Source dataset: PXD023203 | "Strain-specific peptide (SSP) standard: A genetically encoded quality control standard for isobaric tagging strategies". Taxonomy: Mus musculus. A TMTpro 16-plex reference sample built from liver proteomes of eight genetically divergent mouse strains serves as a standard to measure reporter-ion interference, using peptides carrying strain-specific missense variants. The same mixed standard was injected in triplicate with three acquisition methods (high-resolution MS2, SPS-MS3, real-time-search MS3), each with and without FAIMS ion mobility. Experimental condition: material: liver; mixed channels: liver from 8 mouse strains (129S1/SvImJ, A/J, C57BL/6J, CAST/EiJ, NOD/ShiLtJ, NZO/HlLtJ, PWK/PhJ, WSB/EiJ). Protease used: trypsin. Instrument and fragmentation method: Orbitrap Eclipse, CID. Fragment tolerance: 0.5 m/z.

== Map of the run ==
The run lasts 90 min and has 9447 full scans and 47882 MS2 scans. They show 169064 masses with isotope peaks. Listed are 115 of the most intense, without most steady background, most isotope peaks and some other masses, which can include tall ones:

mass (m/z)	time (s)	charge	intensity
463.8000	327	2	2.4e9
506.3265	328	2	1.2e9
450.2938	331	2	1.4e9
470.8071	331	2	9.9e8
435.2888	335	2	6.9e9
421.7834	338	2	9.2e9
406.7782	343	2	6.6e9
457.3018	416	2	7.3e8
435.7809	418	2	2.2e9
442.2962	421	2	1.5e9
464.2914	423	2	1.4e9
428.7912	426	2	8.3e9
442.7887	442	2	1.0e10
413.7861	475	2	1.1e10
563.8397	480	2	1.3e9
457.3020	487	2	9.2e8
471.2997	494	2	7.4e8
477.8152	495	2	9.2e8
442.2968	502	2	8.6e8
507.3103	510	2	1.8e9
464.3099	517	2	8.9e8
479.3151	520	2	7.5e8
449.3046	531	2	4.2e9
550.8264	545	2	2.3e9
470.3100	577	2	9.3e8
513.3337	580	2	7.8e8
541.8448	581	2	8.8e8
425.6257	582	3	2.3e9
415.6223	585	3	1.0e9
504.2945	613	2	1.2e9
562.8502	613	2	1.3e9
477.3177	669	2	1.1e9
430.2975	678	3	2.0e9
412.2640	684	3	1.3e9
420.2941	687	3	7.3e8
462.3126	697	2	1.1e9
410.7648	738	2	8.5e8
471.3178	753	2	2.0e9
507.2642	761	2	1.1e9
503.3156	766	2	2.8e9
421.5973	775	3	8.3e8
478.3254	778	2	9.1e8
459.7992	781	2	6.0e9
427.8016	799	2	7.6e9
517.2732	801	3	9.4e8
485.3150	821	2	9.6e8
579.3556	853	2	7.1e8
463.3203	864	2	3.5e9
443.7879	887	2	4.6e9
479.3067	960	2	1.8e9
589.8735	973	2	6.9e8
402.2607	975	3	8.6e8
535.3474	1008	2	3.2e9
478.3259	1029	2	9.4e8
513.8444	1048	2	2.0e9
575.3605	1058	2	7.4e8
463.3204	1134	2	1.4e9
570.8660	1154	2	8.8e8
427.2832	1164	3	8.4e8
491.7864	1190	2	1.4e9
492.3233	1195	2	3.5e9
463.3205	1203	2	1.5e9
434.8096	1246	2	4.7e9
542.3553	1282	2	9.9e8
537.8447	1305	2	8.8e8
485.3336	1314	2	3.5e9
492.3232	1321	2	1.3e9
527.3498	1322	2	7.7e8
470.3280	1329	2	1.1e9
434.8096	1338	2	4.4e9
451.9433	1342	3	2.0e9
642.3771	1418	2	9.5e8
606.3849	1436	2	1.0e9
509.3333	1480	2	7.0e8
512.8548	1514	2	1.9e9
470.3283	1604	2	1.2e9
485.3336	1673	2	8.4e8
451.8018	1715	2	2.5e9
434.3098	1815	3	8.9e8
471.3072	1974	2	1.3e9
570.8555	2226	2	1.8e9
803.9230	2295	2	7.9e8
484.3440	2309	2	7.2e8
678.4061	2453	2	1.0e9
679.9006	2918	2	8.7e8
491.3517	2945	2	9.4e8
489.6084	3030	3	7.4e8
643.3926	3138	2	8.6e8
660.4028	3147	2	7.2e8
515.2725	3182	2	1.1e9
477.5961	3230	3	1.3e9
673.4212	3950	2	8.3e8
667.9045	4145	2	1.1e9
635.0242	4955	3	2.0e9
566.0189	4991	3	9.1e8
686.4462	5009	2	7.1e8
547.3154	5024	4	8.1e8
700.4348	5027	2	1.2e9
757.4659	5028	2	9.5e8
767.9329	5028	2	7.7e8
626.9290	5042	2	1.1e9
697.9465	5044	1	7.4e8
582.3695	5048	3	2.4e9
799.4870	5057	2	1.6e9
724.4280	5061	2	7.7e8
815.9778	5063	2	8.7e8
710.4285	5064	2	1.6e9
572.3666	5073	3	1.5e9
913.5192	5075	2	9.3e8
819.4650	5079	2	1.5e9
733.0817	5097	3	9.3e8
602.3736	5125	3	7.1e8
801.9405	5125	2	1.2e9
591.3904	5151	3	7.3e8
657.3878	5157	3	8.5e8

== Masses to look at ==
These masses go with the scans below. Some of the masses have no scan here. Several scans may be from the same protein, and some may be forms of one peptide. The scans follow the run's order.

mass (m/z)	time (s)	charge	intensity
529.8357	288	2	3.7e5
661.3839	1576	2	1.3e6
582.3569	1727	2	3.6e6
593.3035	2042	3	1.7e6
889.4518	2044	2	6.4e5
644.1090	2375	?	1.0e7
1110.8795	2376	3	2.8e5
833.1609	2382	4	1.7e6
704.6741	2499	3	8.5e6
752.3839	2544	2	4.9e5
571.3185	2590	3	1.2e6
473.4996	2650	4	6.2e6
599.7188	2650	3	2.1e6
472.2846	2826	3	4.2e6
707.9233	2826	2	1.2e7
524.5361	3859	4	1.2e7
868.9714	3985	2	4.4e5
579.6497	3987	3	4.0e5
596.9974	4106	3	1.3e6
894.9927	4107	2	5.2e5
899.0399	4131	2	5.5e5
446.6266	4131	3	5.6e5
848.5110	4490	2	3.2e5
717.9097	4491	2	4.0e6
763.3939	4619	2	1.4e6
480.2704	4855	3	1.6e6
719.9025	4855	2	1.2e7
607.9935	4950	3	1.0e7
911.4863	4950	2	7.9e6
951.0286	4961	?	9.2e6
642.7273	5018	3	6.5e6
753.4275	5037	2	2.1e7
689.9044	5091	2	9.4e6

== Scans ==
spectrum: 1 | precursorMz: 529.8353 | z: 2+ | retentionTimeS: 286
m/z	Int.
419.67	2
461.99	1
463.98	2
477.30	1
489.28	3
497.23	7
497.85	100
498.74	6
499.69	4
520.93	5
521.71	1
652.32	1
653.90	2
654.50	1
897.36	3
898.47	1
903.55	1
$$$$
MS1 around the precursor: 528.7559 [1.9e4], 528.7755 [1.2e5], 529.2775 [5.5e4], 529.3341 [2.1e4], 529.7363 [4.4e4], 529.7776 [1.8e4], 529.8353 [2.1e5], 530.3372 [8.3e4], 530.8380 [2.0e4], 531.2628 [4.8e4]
Top candidate: not identified

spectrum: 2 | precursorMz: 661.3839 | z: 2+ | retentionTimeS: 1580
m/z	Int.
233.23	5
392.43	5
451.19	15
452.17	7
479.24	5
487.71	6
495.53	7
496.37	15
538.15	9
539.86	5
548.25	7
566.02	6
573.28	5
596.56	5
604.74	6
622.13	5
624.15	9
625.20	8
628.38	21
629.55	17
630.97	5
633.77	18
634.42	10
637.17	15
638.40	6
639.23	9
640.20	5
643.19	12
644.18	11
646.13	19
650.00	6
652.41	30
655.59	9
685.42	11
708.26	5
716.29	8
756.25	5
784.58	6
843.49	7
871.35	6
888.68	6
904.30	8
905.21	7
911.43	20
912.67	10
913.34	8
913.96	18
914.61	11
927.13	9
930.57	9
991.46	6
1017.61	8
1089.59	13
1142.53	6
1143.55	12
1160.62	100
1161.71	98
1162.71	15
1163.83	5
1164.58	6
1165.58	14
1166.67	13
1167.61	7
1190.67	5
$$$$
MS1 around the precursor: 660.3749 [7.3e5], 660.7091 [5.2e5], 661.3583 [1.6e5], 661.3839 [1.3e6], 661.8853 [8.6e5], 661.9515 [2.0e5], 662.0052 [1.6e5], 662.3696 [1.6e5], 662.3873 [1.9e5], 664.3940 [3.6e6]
Top candidate: [TMTpro]-SSGTFSK[TMTpro]
How sure: uncertain
Source protein: Pregnancy zone protein (Pzp, Q61838), if the peptide is right
Fragment assignments:
451.19: y1+ or a2+
479.24: b2+
538.15: y2+
637.17: b4+
652.41: p-H2O++
685.42: y3+
843.49: y5+
871.35: b6+
913.34: y6-NH3+
930.57: y6+

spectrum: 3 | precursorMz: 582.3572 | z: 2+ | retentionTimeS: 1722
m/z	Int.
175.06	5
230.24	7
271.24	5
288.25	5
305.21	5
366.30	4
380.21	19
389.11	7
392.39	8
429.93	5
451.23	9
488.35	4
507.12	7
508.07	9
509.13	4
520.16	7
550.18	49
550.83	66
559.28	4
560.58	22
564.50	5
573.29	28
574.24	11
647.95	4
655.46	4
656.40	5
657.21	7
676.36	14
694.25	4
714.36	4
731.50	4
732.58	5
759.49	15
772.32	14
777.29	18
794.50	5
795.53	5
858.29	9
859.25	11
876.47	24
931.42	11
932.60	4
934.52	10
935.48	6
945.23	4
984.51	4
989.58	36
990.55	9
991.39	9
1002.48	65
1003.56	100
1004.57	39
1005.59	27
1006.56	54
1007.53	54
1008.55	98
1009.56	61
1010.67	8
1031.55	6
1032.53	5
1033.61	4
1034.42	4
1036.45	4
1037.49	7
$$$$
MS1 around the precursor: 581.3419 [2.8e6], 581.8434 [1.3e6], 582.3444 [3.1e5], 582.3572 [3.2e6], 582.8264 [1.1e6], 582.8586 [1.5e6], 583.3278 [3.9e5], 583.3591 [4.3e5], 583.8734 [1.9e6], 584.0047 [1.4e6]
Top candidate: [TMTpro]-SQGVTVLR
How sure: secure
Source protein: Alpha-methylacyl-CoA racemase (Amacr, O09174)
Fragment assignments:
175.06: y1+
271.24: y2-NH3+
288.25: y2+
392.39: b1+
488.35: y4+
520.16: b2+
559.28: b3-H2O+
573.29: p-H2O++
676.36: b4+
759.49: b5-H2O+
772.32: y7+
777.29: b5+
876.47: b6+
989.58: b7+
990.55: b7+ iso1

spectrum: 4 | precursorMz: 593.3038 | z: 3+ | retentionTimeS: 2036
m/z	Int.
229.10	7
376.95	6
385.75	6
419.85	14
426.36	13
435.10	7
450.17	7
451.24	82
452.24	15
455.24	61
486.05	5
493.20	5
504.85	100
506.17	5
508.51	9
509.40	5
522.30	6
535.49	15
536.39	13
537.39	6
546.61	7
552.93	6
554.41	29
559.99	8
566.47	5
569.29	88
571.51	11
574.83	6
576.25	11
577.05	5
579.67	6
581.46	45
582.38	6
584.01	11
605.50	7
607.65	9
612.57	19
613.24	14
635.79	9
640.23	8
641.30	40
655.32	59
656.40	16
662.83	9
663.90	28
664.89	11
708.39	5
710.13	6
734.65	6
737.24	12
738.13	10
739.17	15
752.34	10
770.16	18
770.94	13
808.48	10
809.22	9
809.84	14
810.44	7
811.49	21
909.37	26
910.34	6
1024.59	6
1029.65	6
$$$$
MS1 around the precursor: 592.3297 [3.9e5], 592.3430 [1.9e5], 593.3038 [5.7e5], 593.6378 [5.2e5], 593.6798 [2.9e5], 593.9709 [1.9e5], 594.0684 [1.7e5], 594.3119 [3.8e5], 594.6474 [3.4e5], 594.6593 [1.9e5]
Top candidate: [TMTpro]-AEM[Oxidation]DAAVESCK[TMTpro]
How sure: secure
Source protein: Methylmalonate-semialdehyde/malonate-semialdehyde dehydrogenase [acylating], mitochondrial (Aldh6a1, Q9EQ20)
Fragment assignments:
385.75: y4++
419.85: b5++
426.36: y5-H2O++
435.10: y5++
451.24: y1+
452.24: y1+ iso1
455.24: b6++
504.85: b7++
506.17: y7++
554.41: y2+
569.29: b8++
613.24: b9++
641.30: y3+
655.32: b10-H2O++
752.34: y4-H2O+
770.16: y4+
909.37: b6+
910.34: b6+ iso1

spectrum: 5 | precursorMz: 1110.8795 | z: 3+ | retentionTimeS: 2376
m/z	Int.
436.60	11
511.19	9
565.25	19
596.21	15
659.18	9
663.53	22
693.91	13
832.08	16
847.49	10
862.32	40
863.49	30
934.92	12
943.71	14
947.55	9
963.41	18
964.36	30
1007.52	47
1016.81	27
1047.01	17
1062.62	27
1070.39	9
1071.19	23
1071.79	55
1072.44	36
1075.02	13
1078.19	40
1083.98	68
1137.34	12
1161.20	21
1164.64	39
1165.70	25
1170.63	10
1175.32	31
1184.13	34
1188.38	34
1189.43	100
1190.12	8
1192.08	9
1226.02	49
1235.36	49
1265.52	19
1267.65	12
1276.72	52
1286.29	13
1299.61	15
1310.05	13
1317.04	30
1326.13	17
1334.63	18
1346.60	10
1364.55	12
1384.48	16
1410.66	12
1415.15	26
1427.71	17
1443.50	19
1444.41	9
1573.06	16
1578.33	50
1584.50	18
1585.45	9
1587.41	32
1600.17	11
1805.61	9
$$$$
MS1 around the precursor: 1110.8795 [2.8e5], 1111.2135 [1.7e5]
Top candidate: [TMTpro]-MQVDQEEPHTEEQQQPQTPAENK[TMTpro] picked at isotope +1
How sure: secure
Source protein: a variant or close relative of Heat shock 70 kDa protein 4 (Hspa4, Q61316)
Fragment assignments:
565.25: y2+
659.18: y9++
663.53: b3+
862.32: y5+
943.71: b13++
963.41: y6+
1007.52: b14++
1062.62: b15-H2O++
1071.79: b15++
1083.98: y16++
1164.64: b7+
1165.70: b7+ iso1
1170.63: y8-H2O+
1175.32: b17-H2O++
1184.13: b17++
1267.65: y19-H2O++
1276.72: y19++
1317.04: y9+
1573.06: y11+

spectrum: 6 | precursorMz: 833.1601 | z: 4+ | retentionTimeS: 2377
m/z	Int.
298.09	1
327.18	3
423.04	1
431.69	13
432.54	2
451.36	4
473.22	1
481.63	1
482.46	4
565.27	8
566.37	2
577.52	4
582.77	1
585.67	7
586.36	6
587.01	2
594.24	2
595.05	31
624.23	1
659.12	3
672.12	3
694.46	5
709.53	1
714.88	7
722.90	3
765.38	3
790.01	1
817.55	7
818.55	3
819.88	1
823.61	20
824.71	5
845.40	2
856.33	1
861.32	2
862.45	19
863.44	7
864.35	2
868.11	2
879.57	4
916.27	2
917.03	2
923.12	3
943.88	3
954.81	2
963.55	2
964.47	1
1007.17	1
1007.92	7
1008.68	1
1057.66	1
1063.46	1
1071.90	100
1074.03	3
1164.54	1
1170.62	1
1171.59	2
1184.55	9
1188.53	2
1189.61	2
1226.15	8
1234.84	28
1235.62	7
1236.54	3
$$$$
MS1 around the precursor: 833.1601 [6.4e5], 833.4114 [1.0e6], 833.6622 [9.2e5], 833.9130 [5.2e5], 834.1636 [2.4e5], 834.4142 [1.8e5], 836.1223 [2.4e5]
Top candidate: [TMTpro]-MQVDQEEPHTEEQQQPQTPAENK[TMTpro]
How sure: secure
Source protein: a variant or close relative of Heat shock 70 kDa protein 4 (Hspa4, Q61316)
Fragment assignments:
431.69: y5++
451.36: y1+
482.46: y6++
565.27: y2+
566.37: y2+ iso1
595.05: y8++
694.46: y3+
765.38: y4+
862.45: y5+
863.44: y5+ iso1
879.57: b12++
963.55: y6+
964.47: y6+ iso1
1071.90: b15++
1234.84: b18++

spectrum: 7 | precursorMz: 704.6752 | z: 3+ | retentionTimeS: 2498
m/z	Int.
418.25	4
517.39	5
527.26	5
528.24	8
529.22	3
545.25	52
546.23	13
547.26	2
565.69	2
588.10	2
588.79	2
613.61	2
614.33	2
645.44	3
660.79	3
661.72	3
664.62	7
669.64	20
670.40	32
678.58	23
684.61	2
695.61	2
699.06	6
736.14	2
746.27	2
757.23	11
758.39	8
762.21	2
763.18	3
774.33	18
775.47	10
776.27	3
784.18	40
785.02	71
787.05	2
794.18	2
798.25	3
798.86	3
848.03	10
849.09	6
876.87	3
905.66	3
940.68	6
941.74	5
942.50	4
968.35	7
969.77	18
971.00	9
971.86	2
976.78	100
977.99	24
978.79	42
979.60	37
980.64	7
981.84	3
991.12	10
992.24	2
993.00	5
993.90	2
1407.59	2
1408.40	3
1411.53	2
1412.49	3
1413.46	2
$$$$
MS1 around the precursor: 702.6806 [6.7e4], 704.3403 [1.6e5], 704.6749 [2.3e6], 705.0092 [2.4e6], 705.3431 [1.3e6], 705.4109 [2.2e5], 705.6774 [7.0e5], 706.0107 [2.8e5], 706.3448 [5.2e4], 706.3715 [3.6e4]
Top candidate: [TMTpro]-LVAGEMGQNEPDQGGQR with a sodium ion in place of a proton (+21.982 Da); the site is not settled
How sure: probable
Source protein: 3-hydroxyacyl-CoA dehydrogenase type-2 (Hsd17b10, O08756)
Fragment assignments:
418.25: b1+
517.39: b2+
527.26: y5-H2O+
528.24: y5-NH3+
529.22: y5-NH3+ iso1
545.25: y5+
546.23: y5+ iso1
645.44: b4+
669.64: y12++
678.58: b10++
757.23: y7+
774.33: b5+
775.47: b5+ iso1
784.18: b12++
798.25: y15++
848.03: y16++
876.87: b14++
969.77: b16++

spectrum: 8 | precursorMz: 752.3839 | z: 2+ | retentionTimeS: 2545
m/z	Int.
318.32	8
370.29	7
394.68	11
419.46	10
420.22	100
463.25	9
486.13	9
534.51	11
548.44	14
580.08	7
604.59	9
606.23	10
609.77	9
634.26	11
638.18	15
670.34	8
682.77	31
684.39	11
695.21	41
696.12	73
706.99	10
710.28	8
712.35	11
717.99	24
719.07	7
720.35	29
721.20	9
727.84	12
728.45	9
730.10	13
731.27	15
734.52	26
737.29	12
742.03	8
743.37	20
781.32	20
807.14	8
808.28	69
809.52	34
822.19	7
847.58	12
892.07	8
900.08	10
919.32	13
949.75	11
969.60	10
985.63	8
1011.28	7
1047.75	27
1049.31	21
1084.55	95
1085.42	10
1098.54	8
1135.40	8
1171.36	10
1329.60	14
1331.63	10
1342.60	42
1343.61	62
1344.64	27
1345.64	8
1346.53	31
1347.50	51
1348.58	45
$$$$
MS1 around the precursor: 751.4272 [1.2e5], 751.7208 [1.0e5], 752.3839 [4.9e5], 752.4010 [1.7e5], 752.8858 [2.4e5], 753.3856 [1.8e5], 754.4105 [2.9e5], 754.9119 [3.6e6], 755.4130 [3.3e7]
Top candidate: [TMTpro]-DTLFTSDSGTR
How sure: probable
Source protein: Collagen alpha-1(XIV) chain (Col14a1, Q80X19)
Fragment assignments:
420.22: y4+ or b1+
606.23: a3+
634.26: b3+
743.37: p-H2O++
781.32: b4+
969.60: b6+
1084.55: y10+
1085.42: y10+ iso1
1329.60: b10+

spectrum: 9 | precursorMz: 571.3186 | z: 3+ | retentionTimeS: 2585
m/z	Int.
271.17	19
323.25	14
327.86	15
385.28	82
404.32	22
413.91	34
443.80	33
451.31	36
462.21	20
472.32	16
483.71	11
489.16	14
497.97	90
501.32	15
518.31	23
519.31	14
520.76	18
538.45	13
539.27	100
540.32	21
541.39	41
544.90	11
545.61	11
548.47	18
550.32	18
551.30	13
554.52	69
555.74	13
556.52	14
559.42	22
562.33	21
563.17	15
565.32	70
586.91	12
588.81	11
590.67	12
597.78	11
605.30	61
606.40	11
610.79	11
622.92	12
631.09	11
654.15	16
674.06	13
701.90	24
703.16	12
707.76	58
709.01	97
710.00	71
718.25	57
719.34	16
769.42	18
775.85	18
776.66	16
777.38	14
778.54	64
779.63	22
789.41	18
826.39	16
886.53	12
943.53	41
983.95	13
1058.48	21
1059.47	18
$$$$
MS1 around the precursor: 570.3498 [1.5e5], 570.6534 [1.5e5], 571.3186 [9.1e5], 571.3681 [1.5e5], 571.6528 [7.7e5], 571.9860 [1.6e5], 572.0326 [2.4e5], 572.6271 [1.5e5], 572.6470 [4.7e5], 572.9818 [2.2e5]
Top candidate: [TMTpro]-VHLDGPALSSQQR
How sure: secure
Source protein: Thymidine phosphorylase (Tymp, Q99N42)
Fragment assignments:
271.17: b2++
327.86: b3++
385.28: b4++
404.32: b1+
413.91: b5++
443.80: y8++
462.21: b6++
472.32: y9++
497.97: b7++
518.31: y4+
541.39: b2+
554.52: b8++
565.32: p-H2O+++
597.78: b9++
605.30: y5+
606.40: y5+ iso1
769.42: b4+ or b12++
789.41: y7+
886.53: y8+
943.53: y9+
1058.48: y10+
1059.47: y10+ iso1

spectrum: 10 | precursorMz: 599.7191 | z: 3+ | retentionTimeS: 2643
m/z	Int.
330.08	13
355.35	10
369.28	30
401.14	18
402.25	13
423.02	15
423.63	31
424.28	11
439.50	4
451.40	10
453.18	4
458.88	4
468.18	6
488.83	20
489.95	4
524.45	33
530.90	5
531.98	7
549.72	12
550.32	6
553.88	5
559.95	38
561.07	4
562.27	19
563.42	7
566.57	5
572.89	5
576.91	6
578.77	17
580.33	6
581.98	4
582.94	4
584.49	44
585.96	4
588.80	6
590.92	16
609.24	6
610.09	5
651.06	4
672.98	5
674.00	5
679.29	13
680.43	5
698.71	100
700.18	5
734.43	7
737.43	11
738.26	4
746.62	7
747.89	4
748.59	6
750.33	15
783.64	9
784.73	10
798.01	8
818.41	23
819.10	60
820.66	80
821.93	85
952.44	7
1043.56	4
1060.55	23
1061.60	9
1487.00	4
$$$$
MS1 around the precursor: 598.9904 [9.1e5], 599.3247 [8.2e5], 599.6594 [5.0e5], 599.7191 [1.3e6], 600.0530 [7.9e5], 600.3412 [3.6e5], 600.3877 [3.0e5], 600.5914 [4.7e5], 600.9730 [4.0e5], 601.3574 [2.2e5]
Top candidate: [TMTpro]-K[TMTpro]PAAAAVT[Formyl]K[TMTpro]
How sure: probable
Source protein: Histone H1.2 (H1-2, P15864)
Fragment assignments:
369.28: b1++
451.40: y1+
453.18: b3++
488.83: b4++
524.45: b5++
530.90: y8++
559.95: b6++
562.27: y2-H2O+
563.42: y2-H2O+ iso1
580.33: y2+
609.24: b7++
679.29: y3+
680.43: y3+ iso1
737.43: b1+
738.26: b1+ iso1
750.33: y4+
1043.56: y8-NH3+
1060.55: y8+
1061.60: y8+ iso1

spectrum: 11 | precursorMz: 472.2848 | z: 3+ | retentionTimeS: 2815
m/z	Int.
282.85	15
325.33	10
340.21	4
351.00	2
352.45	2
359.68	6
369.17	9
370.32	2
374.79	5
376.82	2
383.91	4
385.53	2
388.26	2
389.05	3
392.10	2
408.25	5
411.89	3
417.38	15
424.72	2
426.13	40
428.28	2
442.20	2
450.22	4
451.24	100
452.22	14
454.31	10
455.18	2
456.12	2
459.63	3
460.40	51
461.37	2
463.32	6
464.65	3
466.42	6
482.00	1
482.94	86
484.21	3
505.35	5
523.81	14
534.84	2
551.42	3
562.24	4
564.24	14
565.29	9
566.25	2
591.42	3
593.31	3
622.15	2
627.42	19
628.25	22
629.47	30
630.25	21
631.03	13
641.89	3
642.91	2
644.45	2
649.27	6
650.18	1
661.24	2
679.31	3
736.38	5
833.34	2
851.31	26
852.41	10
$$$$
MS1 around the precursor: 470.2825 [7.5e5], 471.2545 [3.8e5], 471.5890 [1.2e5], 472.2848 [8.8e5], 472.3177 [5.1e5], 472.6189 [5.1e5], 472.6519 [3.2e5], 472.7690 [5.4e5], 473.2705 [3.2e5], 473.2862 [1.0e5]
Top candidate: [TMTpro]-SLGSSDLK[TMTpro]
How sure: secure
Source protein: 3-hydroxyisobutyryl-CoA hydrolase, mitochondrial (Hibch, Q8QZS1)
Fragment assignments:
282.85: y2++
325.33: b4++
369.17: b5++
417.38: b6-H2O++
426.13: b6++
451.24: y1+
452.22: y1+ iso1
482.94: b7++
505.35: b2+
562.24: b3+
564.24: y2+
649.27: b4+
650.18: b4+ iso1
679.31: y3+
736.38: b5+
851.31: b6+
852.41: b6+ iso1

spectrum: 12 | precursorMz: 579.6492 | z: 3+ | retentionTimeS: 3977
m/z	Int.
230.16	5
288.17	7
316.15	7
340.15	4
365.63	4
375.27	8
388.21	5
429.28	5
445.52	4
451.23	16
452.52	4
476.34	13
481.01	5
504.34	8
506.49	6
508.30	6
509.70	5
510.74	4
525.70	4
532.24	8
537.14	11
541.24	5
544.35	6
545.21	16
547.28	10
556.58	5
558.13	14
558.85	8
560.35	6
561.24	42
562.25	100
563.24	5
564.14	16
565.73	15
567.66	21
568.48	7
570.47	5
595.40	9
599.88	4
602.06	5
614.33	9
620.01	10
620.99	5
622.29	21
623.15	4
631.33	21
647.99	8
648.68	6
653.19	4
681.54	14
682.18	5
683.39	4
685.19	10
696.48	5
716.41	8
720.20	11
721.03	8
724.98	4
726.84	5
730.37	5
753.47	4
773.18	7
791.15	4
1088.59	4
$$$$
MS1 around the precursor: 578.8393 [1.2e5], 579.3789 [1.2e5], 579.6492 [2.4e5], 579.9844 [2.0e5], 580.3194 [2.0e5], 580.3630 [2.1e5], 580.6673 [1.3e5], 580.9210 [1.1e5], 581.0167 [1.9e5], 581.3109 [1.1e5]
Top candidate: [TMTpro]-NLVVDDETATSLR
How sure: secure
Source protein: Collagen alpha-1(XIV) chain (Col14a1, Q80X19)
Fragment assignments:
288.17: y2+
375.27: y3+
476.34: y4+
504.34: y9++ or a2+
532.24: b2+
547.28: y5+
614.33: b3-NH3+
622.29: b9-H2O++
631.33: b3+ or b9++
730.37: b4+

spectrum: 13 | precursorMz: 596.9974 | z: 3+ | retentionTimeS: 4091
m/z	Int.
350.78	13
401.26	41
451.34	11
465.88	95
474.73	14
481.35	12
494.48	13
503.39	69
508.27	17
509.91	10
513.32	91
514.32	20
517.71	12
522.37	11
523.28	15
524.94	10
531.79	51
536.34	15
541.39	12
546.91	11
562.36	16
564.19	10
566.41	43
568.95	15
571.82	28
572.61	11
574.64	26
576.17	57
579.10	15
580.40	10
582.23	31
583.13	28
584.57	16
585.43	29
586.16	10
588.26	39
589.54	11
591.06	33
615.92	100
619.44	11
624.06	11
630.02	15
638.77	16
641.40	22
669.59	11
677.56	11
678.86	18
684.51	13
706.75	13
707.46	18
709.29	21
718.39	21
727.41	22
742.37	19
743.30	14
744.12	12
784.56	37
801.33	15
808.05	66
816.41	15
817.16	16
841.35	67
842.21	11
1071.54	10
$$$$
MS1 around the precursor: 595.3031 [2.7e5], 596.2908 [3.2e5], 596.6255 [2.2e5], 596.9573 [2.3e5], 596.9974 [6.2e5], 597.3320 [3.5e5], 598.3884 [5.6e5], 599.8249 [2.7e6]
Top candidate: [TMTpro]-AIASATEGGS[Formyl]VPQIR
How sure: probable
Source protein: Apoptosis-inducing factor 1, mitochondrial (Aifm1, Q9Z0X1)
Fragment assignments:
465.88: b7-H2O++
474.73: b7++
503.39: b8++
513.32: y4+
514.32: y4+ iso1
531.79: b9++
536.34: y10++
571.82: y11++
589.54: b10++
591.06: p-H2O+++
638.77: b11++
707.46: y14++
718.39: b5+
727.41: y6+
784.56: y7+
808.05: b14++
841.35: y8+
842.21: y8+ iso1
1071.54: y10+

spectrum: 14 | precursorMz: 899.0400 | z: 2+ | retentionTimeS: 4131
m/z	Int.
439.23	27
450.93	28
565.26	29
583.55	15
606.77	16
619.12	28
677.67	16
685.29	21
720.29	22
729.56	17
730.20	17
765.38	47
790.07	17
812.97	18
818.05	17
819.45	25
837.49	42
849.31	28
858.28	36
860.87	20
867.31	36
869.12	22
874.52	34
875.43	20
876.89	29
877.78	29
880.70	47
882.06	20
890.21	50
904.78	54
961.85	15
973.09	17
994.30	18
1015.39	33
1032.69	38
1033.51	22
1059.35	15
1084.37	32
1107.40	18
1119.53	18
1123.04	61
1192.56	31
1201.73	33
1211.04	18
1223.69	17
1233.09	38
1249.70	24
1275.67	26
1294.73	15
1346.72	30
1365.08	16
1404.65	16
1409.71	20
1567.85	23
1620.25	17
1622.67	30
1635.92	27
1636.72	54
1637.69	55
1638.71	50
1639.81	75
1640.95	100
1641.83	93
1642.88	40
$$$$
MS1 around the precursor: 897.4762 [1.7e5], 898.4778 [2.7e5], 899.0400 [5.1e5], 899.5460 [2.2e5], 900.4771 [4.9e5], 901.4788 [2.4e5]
Top candidate: [TMTpro]-RSELLESLNK[TMTpro]
How sure: secure
Source protein: Pregnancy zone protein (Pzp, Q61838)
Fragment assignments:
565.26: y2+
765.38: y4+
890.21: p-H2O++
1032.69: b6+
1033.51: b6+ iso1
1119.53: b7+
1249.70: y8+
1346.72: b9+

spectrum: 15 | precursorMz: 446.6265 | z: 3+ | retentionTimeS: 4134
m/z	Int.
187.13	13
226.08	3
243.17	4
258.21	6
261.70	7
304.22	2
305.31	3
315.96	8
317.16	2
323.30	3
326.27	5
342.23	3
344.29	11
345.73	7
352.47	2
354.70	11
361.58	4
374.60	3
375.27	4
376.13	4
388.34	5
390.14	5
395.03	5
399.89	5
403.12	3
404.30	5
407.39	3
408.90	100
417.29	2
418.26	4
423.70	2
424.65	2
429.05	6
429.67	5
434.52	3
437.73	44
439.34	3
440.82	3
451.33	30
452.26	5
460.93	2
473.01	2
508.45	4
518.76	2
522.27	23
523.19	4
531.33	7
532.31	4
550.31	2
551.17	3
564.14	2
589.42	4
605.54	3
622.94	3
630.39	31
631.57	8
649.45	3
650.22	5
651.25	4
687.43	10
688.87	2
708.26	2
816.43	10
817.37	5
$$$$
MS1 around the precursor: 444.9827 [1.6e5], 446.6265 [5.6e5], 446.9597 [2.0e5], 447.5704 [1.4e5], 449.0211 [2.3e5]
Top candidate: [TMTpro]-ILVGEAK[TMTpro]
How sure: secure
Source protein: Methylmalonate-semialdehyde/malonate-semialdehyde dehydrogenase [acylating], mitochondrial (Aldh6a1, Q9EQ20)
Fragment assignments:
315.96: b3++
344.29: b4++
354.70: y4++
404.30: y5++
408.90: b5++
418.26: b1+
451.33: y1+
452.26: y1+ iso1
522.27: y2+
523.19: y2+ iso1
531.33: b2+
630.39: b3+
631.57: b3+ iso1
687.43: b4+
816.43: b5+
817.37: b5+ iso1

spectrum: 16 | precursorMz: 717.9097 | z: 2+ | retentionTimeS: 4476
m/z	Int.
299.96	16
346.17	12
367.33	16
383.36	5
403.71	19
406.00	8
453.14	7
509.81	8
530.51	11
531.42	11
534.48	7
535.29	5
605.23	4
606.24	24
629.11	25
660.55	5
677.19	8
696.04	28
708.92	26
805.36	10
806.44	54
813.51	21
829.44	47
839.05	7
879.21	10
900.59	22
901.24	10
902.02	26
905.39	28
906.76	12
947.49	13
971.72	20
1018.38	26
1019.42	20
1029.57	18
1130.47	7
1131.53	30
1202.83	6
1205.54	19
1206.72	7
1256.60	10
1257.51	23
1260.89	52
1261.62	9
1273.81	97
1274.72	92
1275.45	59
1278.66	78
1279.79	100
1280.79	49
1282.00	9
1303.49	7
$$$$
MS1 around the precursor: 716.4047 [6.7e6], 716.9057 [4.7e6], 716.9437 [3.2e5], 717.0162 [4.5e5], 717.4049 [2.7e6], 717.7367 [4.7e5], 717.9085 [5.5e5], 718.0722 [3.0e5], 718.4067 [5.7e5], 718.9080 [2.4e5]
Top candidate: [TMTpro]-TEAAEVLLER
How sure: secure
Source protein: 3-hydroxyisobutyryl-CoA hydrolase, mitochondrial (Hibch, Q8QZS1)
Fragment assignments:
530.51: y4+
606.24: b3+
629.11: y5+
677.19: b4+
708.92: p-H2O++
806.44: b5+
829.44: y7+
900.59: y8+
905.39: b6+
1018.38: b7+
1019.42: b7+ iso1
1029.57: y9+
1131.53: b8+
1260.89: b9+

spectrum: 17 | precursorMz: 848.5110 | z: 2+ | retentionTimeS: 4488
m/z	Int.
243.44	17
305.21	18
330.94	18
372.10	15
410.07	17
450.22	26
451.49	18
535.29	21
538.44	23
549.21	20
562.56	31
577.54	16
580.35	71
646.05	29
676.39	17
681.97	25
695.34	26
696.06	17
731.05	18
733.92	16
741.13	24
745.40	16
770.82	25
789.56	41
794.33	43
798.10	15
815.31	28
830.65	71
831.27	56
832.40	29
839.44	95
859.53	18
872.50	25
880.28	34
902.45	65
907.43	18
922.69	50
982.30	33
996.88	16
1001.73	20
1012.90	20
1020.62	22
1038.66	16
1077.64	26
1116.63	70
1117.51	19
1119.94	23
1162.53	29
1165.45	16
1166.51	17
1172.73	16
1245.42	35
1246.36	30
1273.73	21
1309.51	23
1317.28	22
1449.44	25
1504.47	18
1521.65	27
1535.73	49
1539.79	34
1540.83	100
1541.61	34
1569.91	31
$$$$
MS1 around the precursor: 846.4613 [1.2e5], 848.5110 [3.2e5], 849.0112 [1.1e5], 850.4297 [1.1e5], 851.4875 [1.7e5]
Top candidate: [TMTpro]-SGQVLLVDEK[TMTpro]
How sure: secure
Source protein: Pregnancy zone protein (Pzp, Q61838)
Fragment assignments:
451.49: y1+
549.21: a3+
580.35: y2+
676.39: b4+
695.34: y3+
789.56: b5+
794.33: y4+
839.44: p-H2O++
902.45: b6+
907.43: y5+
1001.73: b7+
1020.62: y6+
1116.63: b8+
1117.51: b8+ iso1
1245.42: b9+
1246.36: b9+ iso1

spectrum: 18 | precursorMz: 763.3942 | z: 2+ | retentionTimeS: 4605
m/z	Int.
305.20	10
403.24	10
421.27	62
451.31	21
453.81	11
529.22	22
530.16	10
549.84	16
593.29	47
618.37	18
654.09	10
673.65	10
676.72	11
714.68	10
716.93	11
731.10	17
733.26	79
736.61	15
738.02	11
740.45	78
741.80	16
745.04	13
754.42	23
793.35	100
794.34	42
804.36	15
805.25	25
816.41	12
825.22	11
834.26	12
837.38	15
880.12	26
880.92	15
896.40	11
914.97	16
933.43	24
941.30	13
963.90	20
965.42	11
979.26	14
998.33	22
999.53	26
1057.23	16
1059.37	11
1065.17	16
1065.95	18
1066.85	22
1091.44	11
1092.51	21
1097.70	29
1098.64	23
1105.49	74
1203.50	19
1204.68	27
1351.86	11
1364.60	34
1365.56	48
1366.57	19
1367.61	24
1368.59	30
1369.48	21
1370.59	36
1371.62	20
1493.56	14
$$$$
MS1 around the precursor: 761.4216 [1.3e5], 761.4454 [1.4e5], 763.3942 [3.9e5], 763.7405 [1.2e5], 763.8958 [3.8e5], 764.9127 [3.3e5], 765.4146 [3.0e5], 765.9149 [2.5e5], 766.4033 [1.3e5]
Top candidate: [TMTpro]-T[Formyl]LADAEGDVFR
How sure: probable
Source protein: Methylmalonate-semialdehyde/malonate-semialdehyde dehydrogenase [acylating], mitochondrial (Aldh6a1, Q9EQ20)
Fragment assignments:
403.24: y3-H2O+
421.27: y3+
529.22: b2-H2O+
530.16: b2-H2O+ iso1
593.29: y5+
618.37: b3+
733.26: b4+
754.42: p-H2O++
793.35: y7+
794.34: y7+ iso1
804.36: b5+
933.43: b6+
1092.51: y10+
1105.49: b8+
1204.68: b9+

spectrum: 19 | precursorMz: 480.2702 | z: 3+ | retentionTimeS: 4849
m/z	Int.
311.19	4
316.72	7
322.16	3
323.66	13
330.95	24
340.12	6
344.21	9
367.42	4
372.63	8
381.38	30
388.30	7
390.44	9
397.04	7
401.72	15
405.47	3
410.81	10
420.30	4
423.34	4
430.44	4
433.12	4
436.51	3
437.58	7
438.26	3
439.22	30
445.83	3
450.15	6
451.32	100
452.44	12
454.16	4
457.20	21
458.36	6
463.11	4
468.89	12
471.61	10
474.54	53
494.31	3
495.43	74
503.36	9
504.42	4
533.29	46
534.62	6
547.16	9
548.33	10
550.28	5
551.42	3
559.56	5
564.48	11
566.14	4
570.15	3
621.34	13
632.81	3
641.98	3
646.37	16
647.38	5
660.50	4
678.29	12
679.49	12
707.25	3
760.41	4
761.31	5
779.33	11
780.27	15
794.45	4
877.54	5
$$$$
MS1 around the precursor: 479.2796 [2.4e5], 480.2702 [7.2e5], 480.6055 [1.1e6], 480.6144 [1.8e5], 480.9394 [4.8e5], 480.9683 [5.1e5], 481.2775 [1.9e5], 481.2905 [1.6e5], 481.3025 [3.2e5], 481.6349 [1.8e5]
Top candidate: [TMTpro]-QNLTQDLFR
How sure: probable
Source protein: 3-hydroxyisobutyryl-CoA hydrolase, mitochondrial (Hibch, Q8QZS1)
Fragment assignments:
322.16: y2+
381.38: b4++
390.44: y6++
433.12: b1+
474.54: p-H2O+++
547.16: b2+
678.29: y5+
779.33: y6+

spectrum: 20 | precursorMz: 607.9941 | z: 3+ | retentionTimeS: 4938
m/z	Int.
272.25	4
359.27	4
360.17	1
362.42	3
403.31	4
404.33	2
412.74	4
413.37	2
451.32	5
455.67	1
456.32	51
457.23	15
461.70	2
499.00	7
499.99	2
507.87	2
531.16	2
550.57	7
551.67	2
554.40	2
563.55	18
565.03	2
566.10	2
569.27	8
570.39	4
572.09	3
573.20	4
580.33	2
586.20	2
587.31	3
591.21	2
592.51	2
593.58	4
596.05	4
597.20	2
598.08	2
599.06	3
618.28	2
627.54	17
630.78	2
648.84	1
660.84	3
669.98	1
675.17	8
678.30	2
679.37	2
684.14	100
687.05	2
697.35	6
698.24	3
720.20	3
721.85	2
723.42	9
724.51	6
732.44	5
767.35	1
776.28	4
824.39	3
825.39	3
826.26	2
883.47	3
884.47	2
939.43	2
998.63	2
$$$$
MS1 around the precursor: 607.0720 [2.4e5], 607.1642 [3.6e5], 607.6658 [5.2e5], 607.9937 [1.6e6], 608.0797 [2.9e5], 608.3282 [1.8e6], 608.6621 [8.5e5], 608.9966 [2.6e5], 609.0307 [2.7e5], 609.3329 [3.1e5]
Top candidate: [TMTpro]-ASFITDGEQLPSPR
How sure: secure
Source protein: Alpha-methylacyl-CoA racemase (Amacr, O09174)
Fragment assignments:
272.25: y2+
359.27: y3+
360.17: y3+ iso1
456.32: y4+
457.23: y4+ iso1
563.55: b8++
569.27: y5+
627.54: b9++
675.17: b10-H2O++
684.14: b10++
697.35: y6+
698.24: y6+ iso1
723.42: b4+
732.44: b11++
883.47: y8+

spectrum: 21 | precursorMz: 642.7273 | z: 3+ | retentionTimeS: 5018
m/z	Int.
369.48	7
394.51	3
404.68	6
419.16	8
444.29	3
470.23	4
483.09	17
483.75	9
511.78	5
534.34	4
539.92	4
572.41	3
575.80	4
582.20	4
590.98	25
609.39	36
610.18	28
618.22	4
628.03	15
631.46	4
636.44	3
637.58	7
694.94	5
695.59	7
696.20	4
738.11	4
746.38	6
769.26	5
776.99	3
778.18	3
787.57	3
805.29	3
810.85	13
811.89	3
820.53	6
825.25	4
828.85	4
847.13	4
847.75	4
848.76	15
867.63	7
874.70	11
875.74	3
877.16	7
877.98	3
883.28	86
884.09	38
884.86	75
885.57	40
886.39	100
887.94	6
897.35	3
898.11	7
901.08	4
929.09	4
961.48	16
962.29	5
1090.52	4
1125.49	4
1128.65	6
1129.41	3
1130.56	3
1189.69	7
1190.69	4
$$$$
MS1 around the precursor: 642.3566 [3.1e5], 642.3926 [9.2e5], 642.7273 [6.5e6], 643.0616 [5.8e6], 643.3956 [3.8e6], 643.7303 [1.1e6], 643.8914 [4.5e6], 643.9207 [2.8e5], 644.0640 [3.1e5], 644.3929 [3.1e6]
Top candidate: [TMTpro]-K[TMTpro]VEGGTPLFTLR
How sure: secure
Source protein: Dihydrolipoyllysine-residue succinyltransferase component of 2-oxoglutarate dehydrogenase complex, mitochondrial (Dlst, Q9D2G2)
Fragment assignments:
483.09: b3++
590.98: b6++
746.38: y6+
810.85: b10-H2O++
961.48: y9+
962.29: y9+ iso1
1090.52: y10+
1189.69: y11+
1190.69: y11+ iso1

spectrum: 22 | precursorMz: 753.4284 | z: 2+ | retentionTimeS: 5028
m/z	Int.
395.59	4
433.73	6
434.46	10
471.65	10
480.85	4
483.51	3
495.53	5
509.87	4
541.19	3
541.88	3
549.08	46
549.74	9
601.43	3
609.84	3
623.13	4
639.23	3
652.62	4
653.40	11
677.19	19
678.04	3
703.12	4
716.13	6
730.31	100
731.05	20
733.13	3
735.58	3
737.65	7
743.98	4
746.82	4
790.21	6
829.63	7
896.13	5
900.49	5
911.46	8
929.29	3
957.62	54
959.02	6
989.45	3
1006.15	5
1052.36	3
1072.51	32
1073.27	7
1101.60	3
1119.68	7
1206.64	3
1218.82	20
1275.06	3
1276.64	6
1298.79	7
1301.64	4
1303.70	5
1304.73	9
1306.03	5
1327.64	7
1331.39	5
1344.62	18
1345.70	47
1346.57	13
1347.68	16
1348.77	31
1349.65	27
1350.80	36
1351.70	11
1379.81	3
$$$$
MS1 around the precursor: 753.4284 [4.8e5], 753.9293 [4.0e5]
Top candidate: [TMTpro]-EDGAIS[Formyl]TIVLR
How sure: favoured
Not ruled out: [TMTpro]-EDGAIST[Formyl]IVLR - outside chance
Too few site-determining ions to place the modification firmly.
Source protein: T-complex protein 1 subunit theta (Cct8, P42932)
Fragment assignments (top candidate):
434.46: b1+
483.51: y4-NH3+
549.08: b2+
601.43: y5+
677.19: b4+
678.04: b4+ iso1
829.63: y7+
900.49: y8+
957.62: y9+
1072.51: y10+
1101.60: b8-H2O+
1119.68: b8+
1218.82: b9+

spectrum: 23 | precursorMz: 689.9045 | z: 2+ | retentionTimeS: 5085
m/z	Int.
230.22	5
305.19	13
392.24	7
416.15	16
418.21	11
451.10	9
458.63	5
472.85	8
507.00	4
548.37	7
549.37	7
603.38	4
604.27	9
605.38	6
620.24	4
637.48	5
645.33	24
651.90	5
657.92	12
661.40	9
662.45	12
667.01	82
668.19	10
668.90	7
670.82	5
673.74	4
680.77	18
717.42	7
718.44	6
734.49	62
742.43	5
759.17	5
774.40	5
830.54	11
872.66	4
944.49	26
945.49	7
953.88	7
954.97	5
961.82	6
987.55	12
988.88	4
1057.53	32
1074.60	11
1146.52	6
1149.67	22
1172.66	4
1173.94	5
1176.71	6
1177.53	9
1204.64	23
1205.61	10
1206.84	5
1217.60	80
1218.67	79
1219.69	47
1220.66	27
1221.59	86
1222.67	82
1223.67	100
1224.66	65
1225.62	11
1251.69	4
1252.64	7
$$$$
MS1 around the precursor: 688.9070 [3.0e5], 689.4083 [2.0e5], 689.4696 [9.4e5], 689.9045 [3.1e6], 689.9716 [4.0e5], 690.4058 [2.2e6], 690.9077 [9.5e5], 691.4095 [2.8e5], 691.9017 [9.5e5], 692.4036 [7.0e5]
Top candidate: [TMTpro]-SS[Formyl]LNPILFR
How sure: probable
Source protein: Dolichyl-diphosphooligosaccharide--protein glycosyltransferase 48 kDa subunit (Ddost, O54734)
Fragment assignments:
305.19: y2-NH3+
392.24: b1+
418.21: y3-NH3+
548.37: y4+
620.24: b3+
645.33: y5+
680.77: p-H2O++
717.42: b4-NH3+
734.49: b4+
742.43: y6-NH3+
944.49: b6+
945.49: b6+ iso1
987.55: y8+
1057.53: b7+
1176.71: a8+
1204.64: b8+
1205.61: b8+ iso1

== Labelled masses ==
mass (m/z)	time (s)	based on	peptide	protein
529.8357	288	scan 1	unknown	-
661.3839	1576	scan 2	[TMTpro]-SSGTFSK[TMTpro] (only a guess)	Pzp, if the peptide is right
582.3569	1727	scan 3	[TMTpro]-SQGVTVLR	Amacr
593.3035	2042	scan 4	[TMTpro]-AEM[Oxidation]DAAVESCK[TMTpro]	Aldh6a1
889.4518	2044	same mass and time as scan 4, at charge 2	[TMTpro]-AEM[Oxidation]DAAVESCK[TMTpro]	Aldh6a1
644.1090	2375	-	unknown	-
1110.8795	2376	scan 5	[TMTpro]-MQVDQEEPHTEEQQQPQTPAENK[TMTpro] picked at isotope +1	a variant or close relative of Hspa4
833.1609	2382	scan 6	[TMTpro]-MQVDQEEPHTEEQQQPQTPAENK[TMTpro]	a variant or close relative of Hspa4
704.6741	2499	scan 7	[TMTpro]-LVAGEMGQNEPDQGGQR + a sodium ion in place of a proton (+21.982 Da) (site open)	Hsd17b10
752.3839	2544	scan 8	[TMTpro]-DTLFTSDSGTR	Col14a1
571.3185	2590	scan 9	[TMTpro]-VHLDGPALSSQQR	Tymp
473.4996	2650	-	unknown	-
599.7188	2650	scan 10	[TMTpro]-K[TMTpro]PAAAAVT[Formyl]K[TMTpro]	H1-2
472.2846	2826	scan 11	[TMTpro]-SLGSSDLK[TMTpro]	Hibch
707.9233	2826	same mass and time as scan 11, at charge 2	[TMTpro]-SLGSSDLK[TMTpro]	Hibch
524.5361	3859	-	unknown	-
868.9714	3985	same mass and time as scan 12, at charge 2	[TMTpro]-NLVVDDETATSLR	Col14a1
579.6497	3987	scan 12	[TMTpro]-NLVVDDETATSLR	Col14a1
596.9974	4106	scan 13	[TMTpro]-AIASATEGGS[Formyl]VPQIR	Aifm1
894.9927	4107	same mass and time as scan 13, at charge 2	[TMTpro]-AIASATEGGS[Formyl]VPQIR	Aifm1
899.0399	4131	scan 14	[TMTpro]-RSELLESLNK[TMTpro]	Pzp
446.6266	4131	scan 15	[TMTpro]-ILVGEAK[TMTpro]	Aldh6a1
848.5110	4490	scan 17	[TMTpro]-SGQVLLVDEK[TMTpro]	Pzp
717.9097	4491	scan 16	[TMTpro]-TEAAEVLLER	Hibch
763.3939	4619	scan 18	[TMTpro]-T[Formyl]LADAEGDVFR	Aldh6a1
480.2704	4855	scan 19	[TMTpro]-QNLTQDLFR	Hibch
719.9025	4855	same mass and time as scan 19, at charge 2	[TMTpro]-QNLTQDLFR	Hibch
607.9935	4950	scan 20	[TMTpro]-ASFITDGEQLPSPR	Amacr
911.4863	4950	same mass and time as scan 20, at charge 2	[TMTpro]-ASFITDGEQLPSPR	Amacr
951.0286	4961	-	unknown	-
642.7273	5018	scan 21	[TMTpro]-K[TMTpro]VEGGTPLFTLR	Dlst
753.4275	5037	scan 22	[TMTpro]-EDGAIS[Formyl]TIVLR (site uncertain)	Cct8
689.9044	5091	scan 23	[TMTpro]-SS[Formyl]LNPILFR	Ddost

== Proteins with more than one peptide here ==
- Scans 3 and 20: 2 peptides of Alpha-methylacyl-CoA racemase (Amacr, O09174). These scans cover residues 59-66 and 312-325 of its 381 residues.
- Scans 4, 15 and 18: 3 peptides of Methylmalonate-semialdehyde/malonate-semialdehyde dehydrogenase [acylating], mitochondrial (Aldh6a1, Q9EQ20). These scans cover residues 77-87, 130-140 and 324-330 of its 535 residues.
- Scans 8 and 12: 2 peptides of Collagen alpha-1(XIV) chain (Col14a1, Q80X19). These scans cover residues 741-753 and 1122-1132 of its 1797 residues.
- Scans 11, 16 and 19: 3 peptides of 3-hydroxyisobutyryl-CoA hydrolase, mitochondrial (Hibch, Q8QZS1). These scans cover residues 32-41, 110-118 and 377-384 of its 385 residues.
- Scans 14 and 17: 2 peptides of Pregnancy zone protein (Pzp, Q61838). These scans cover residues 365-374 and 1175-1184 of its 1495 residues. Scan 2 may belong here too.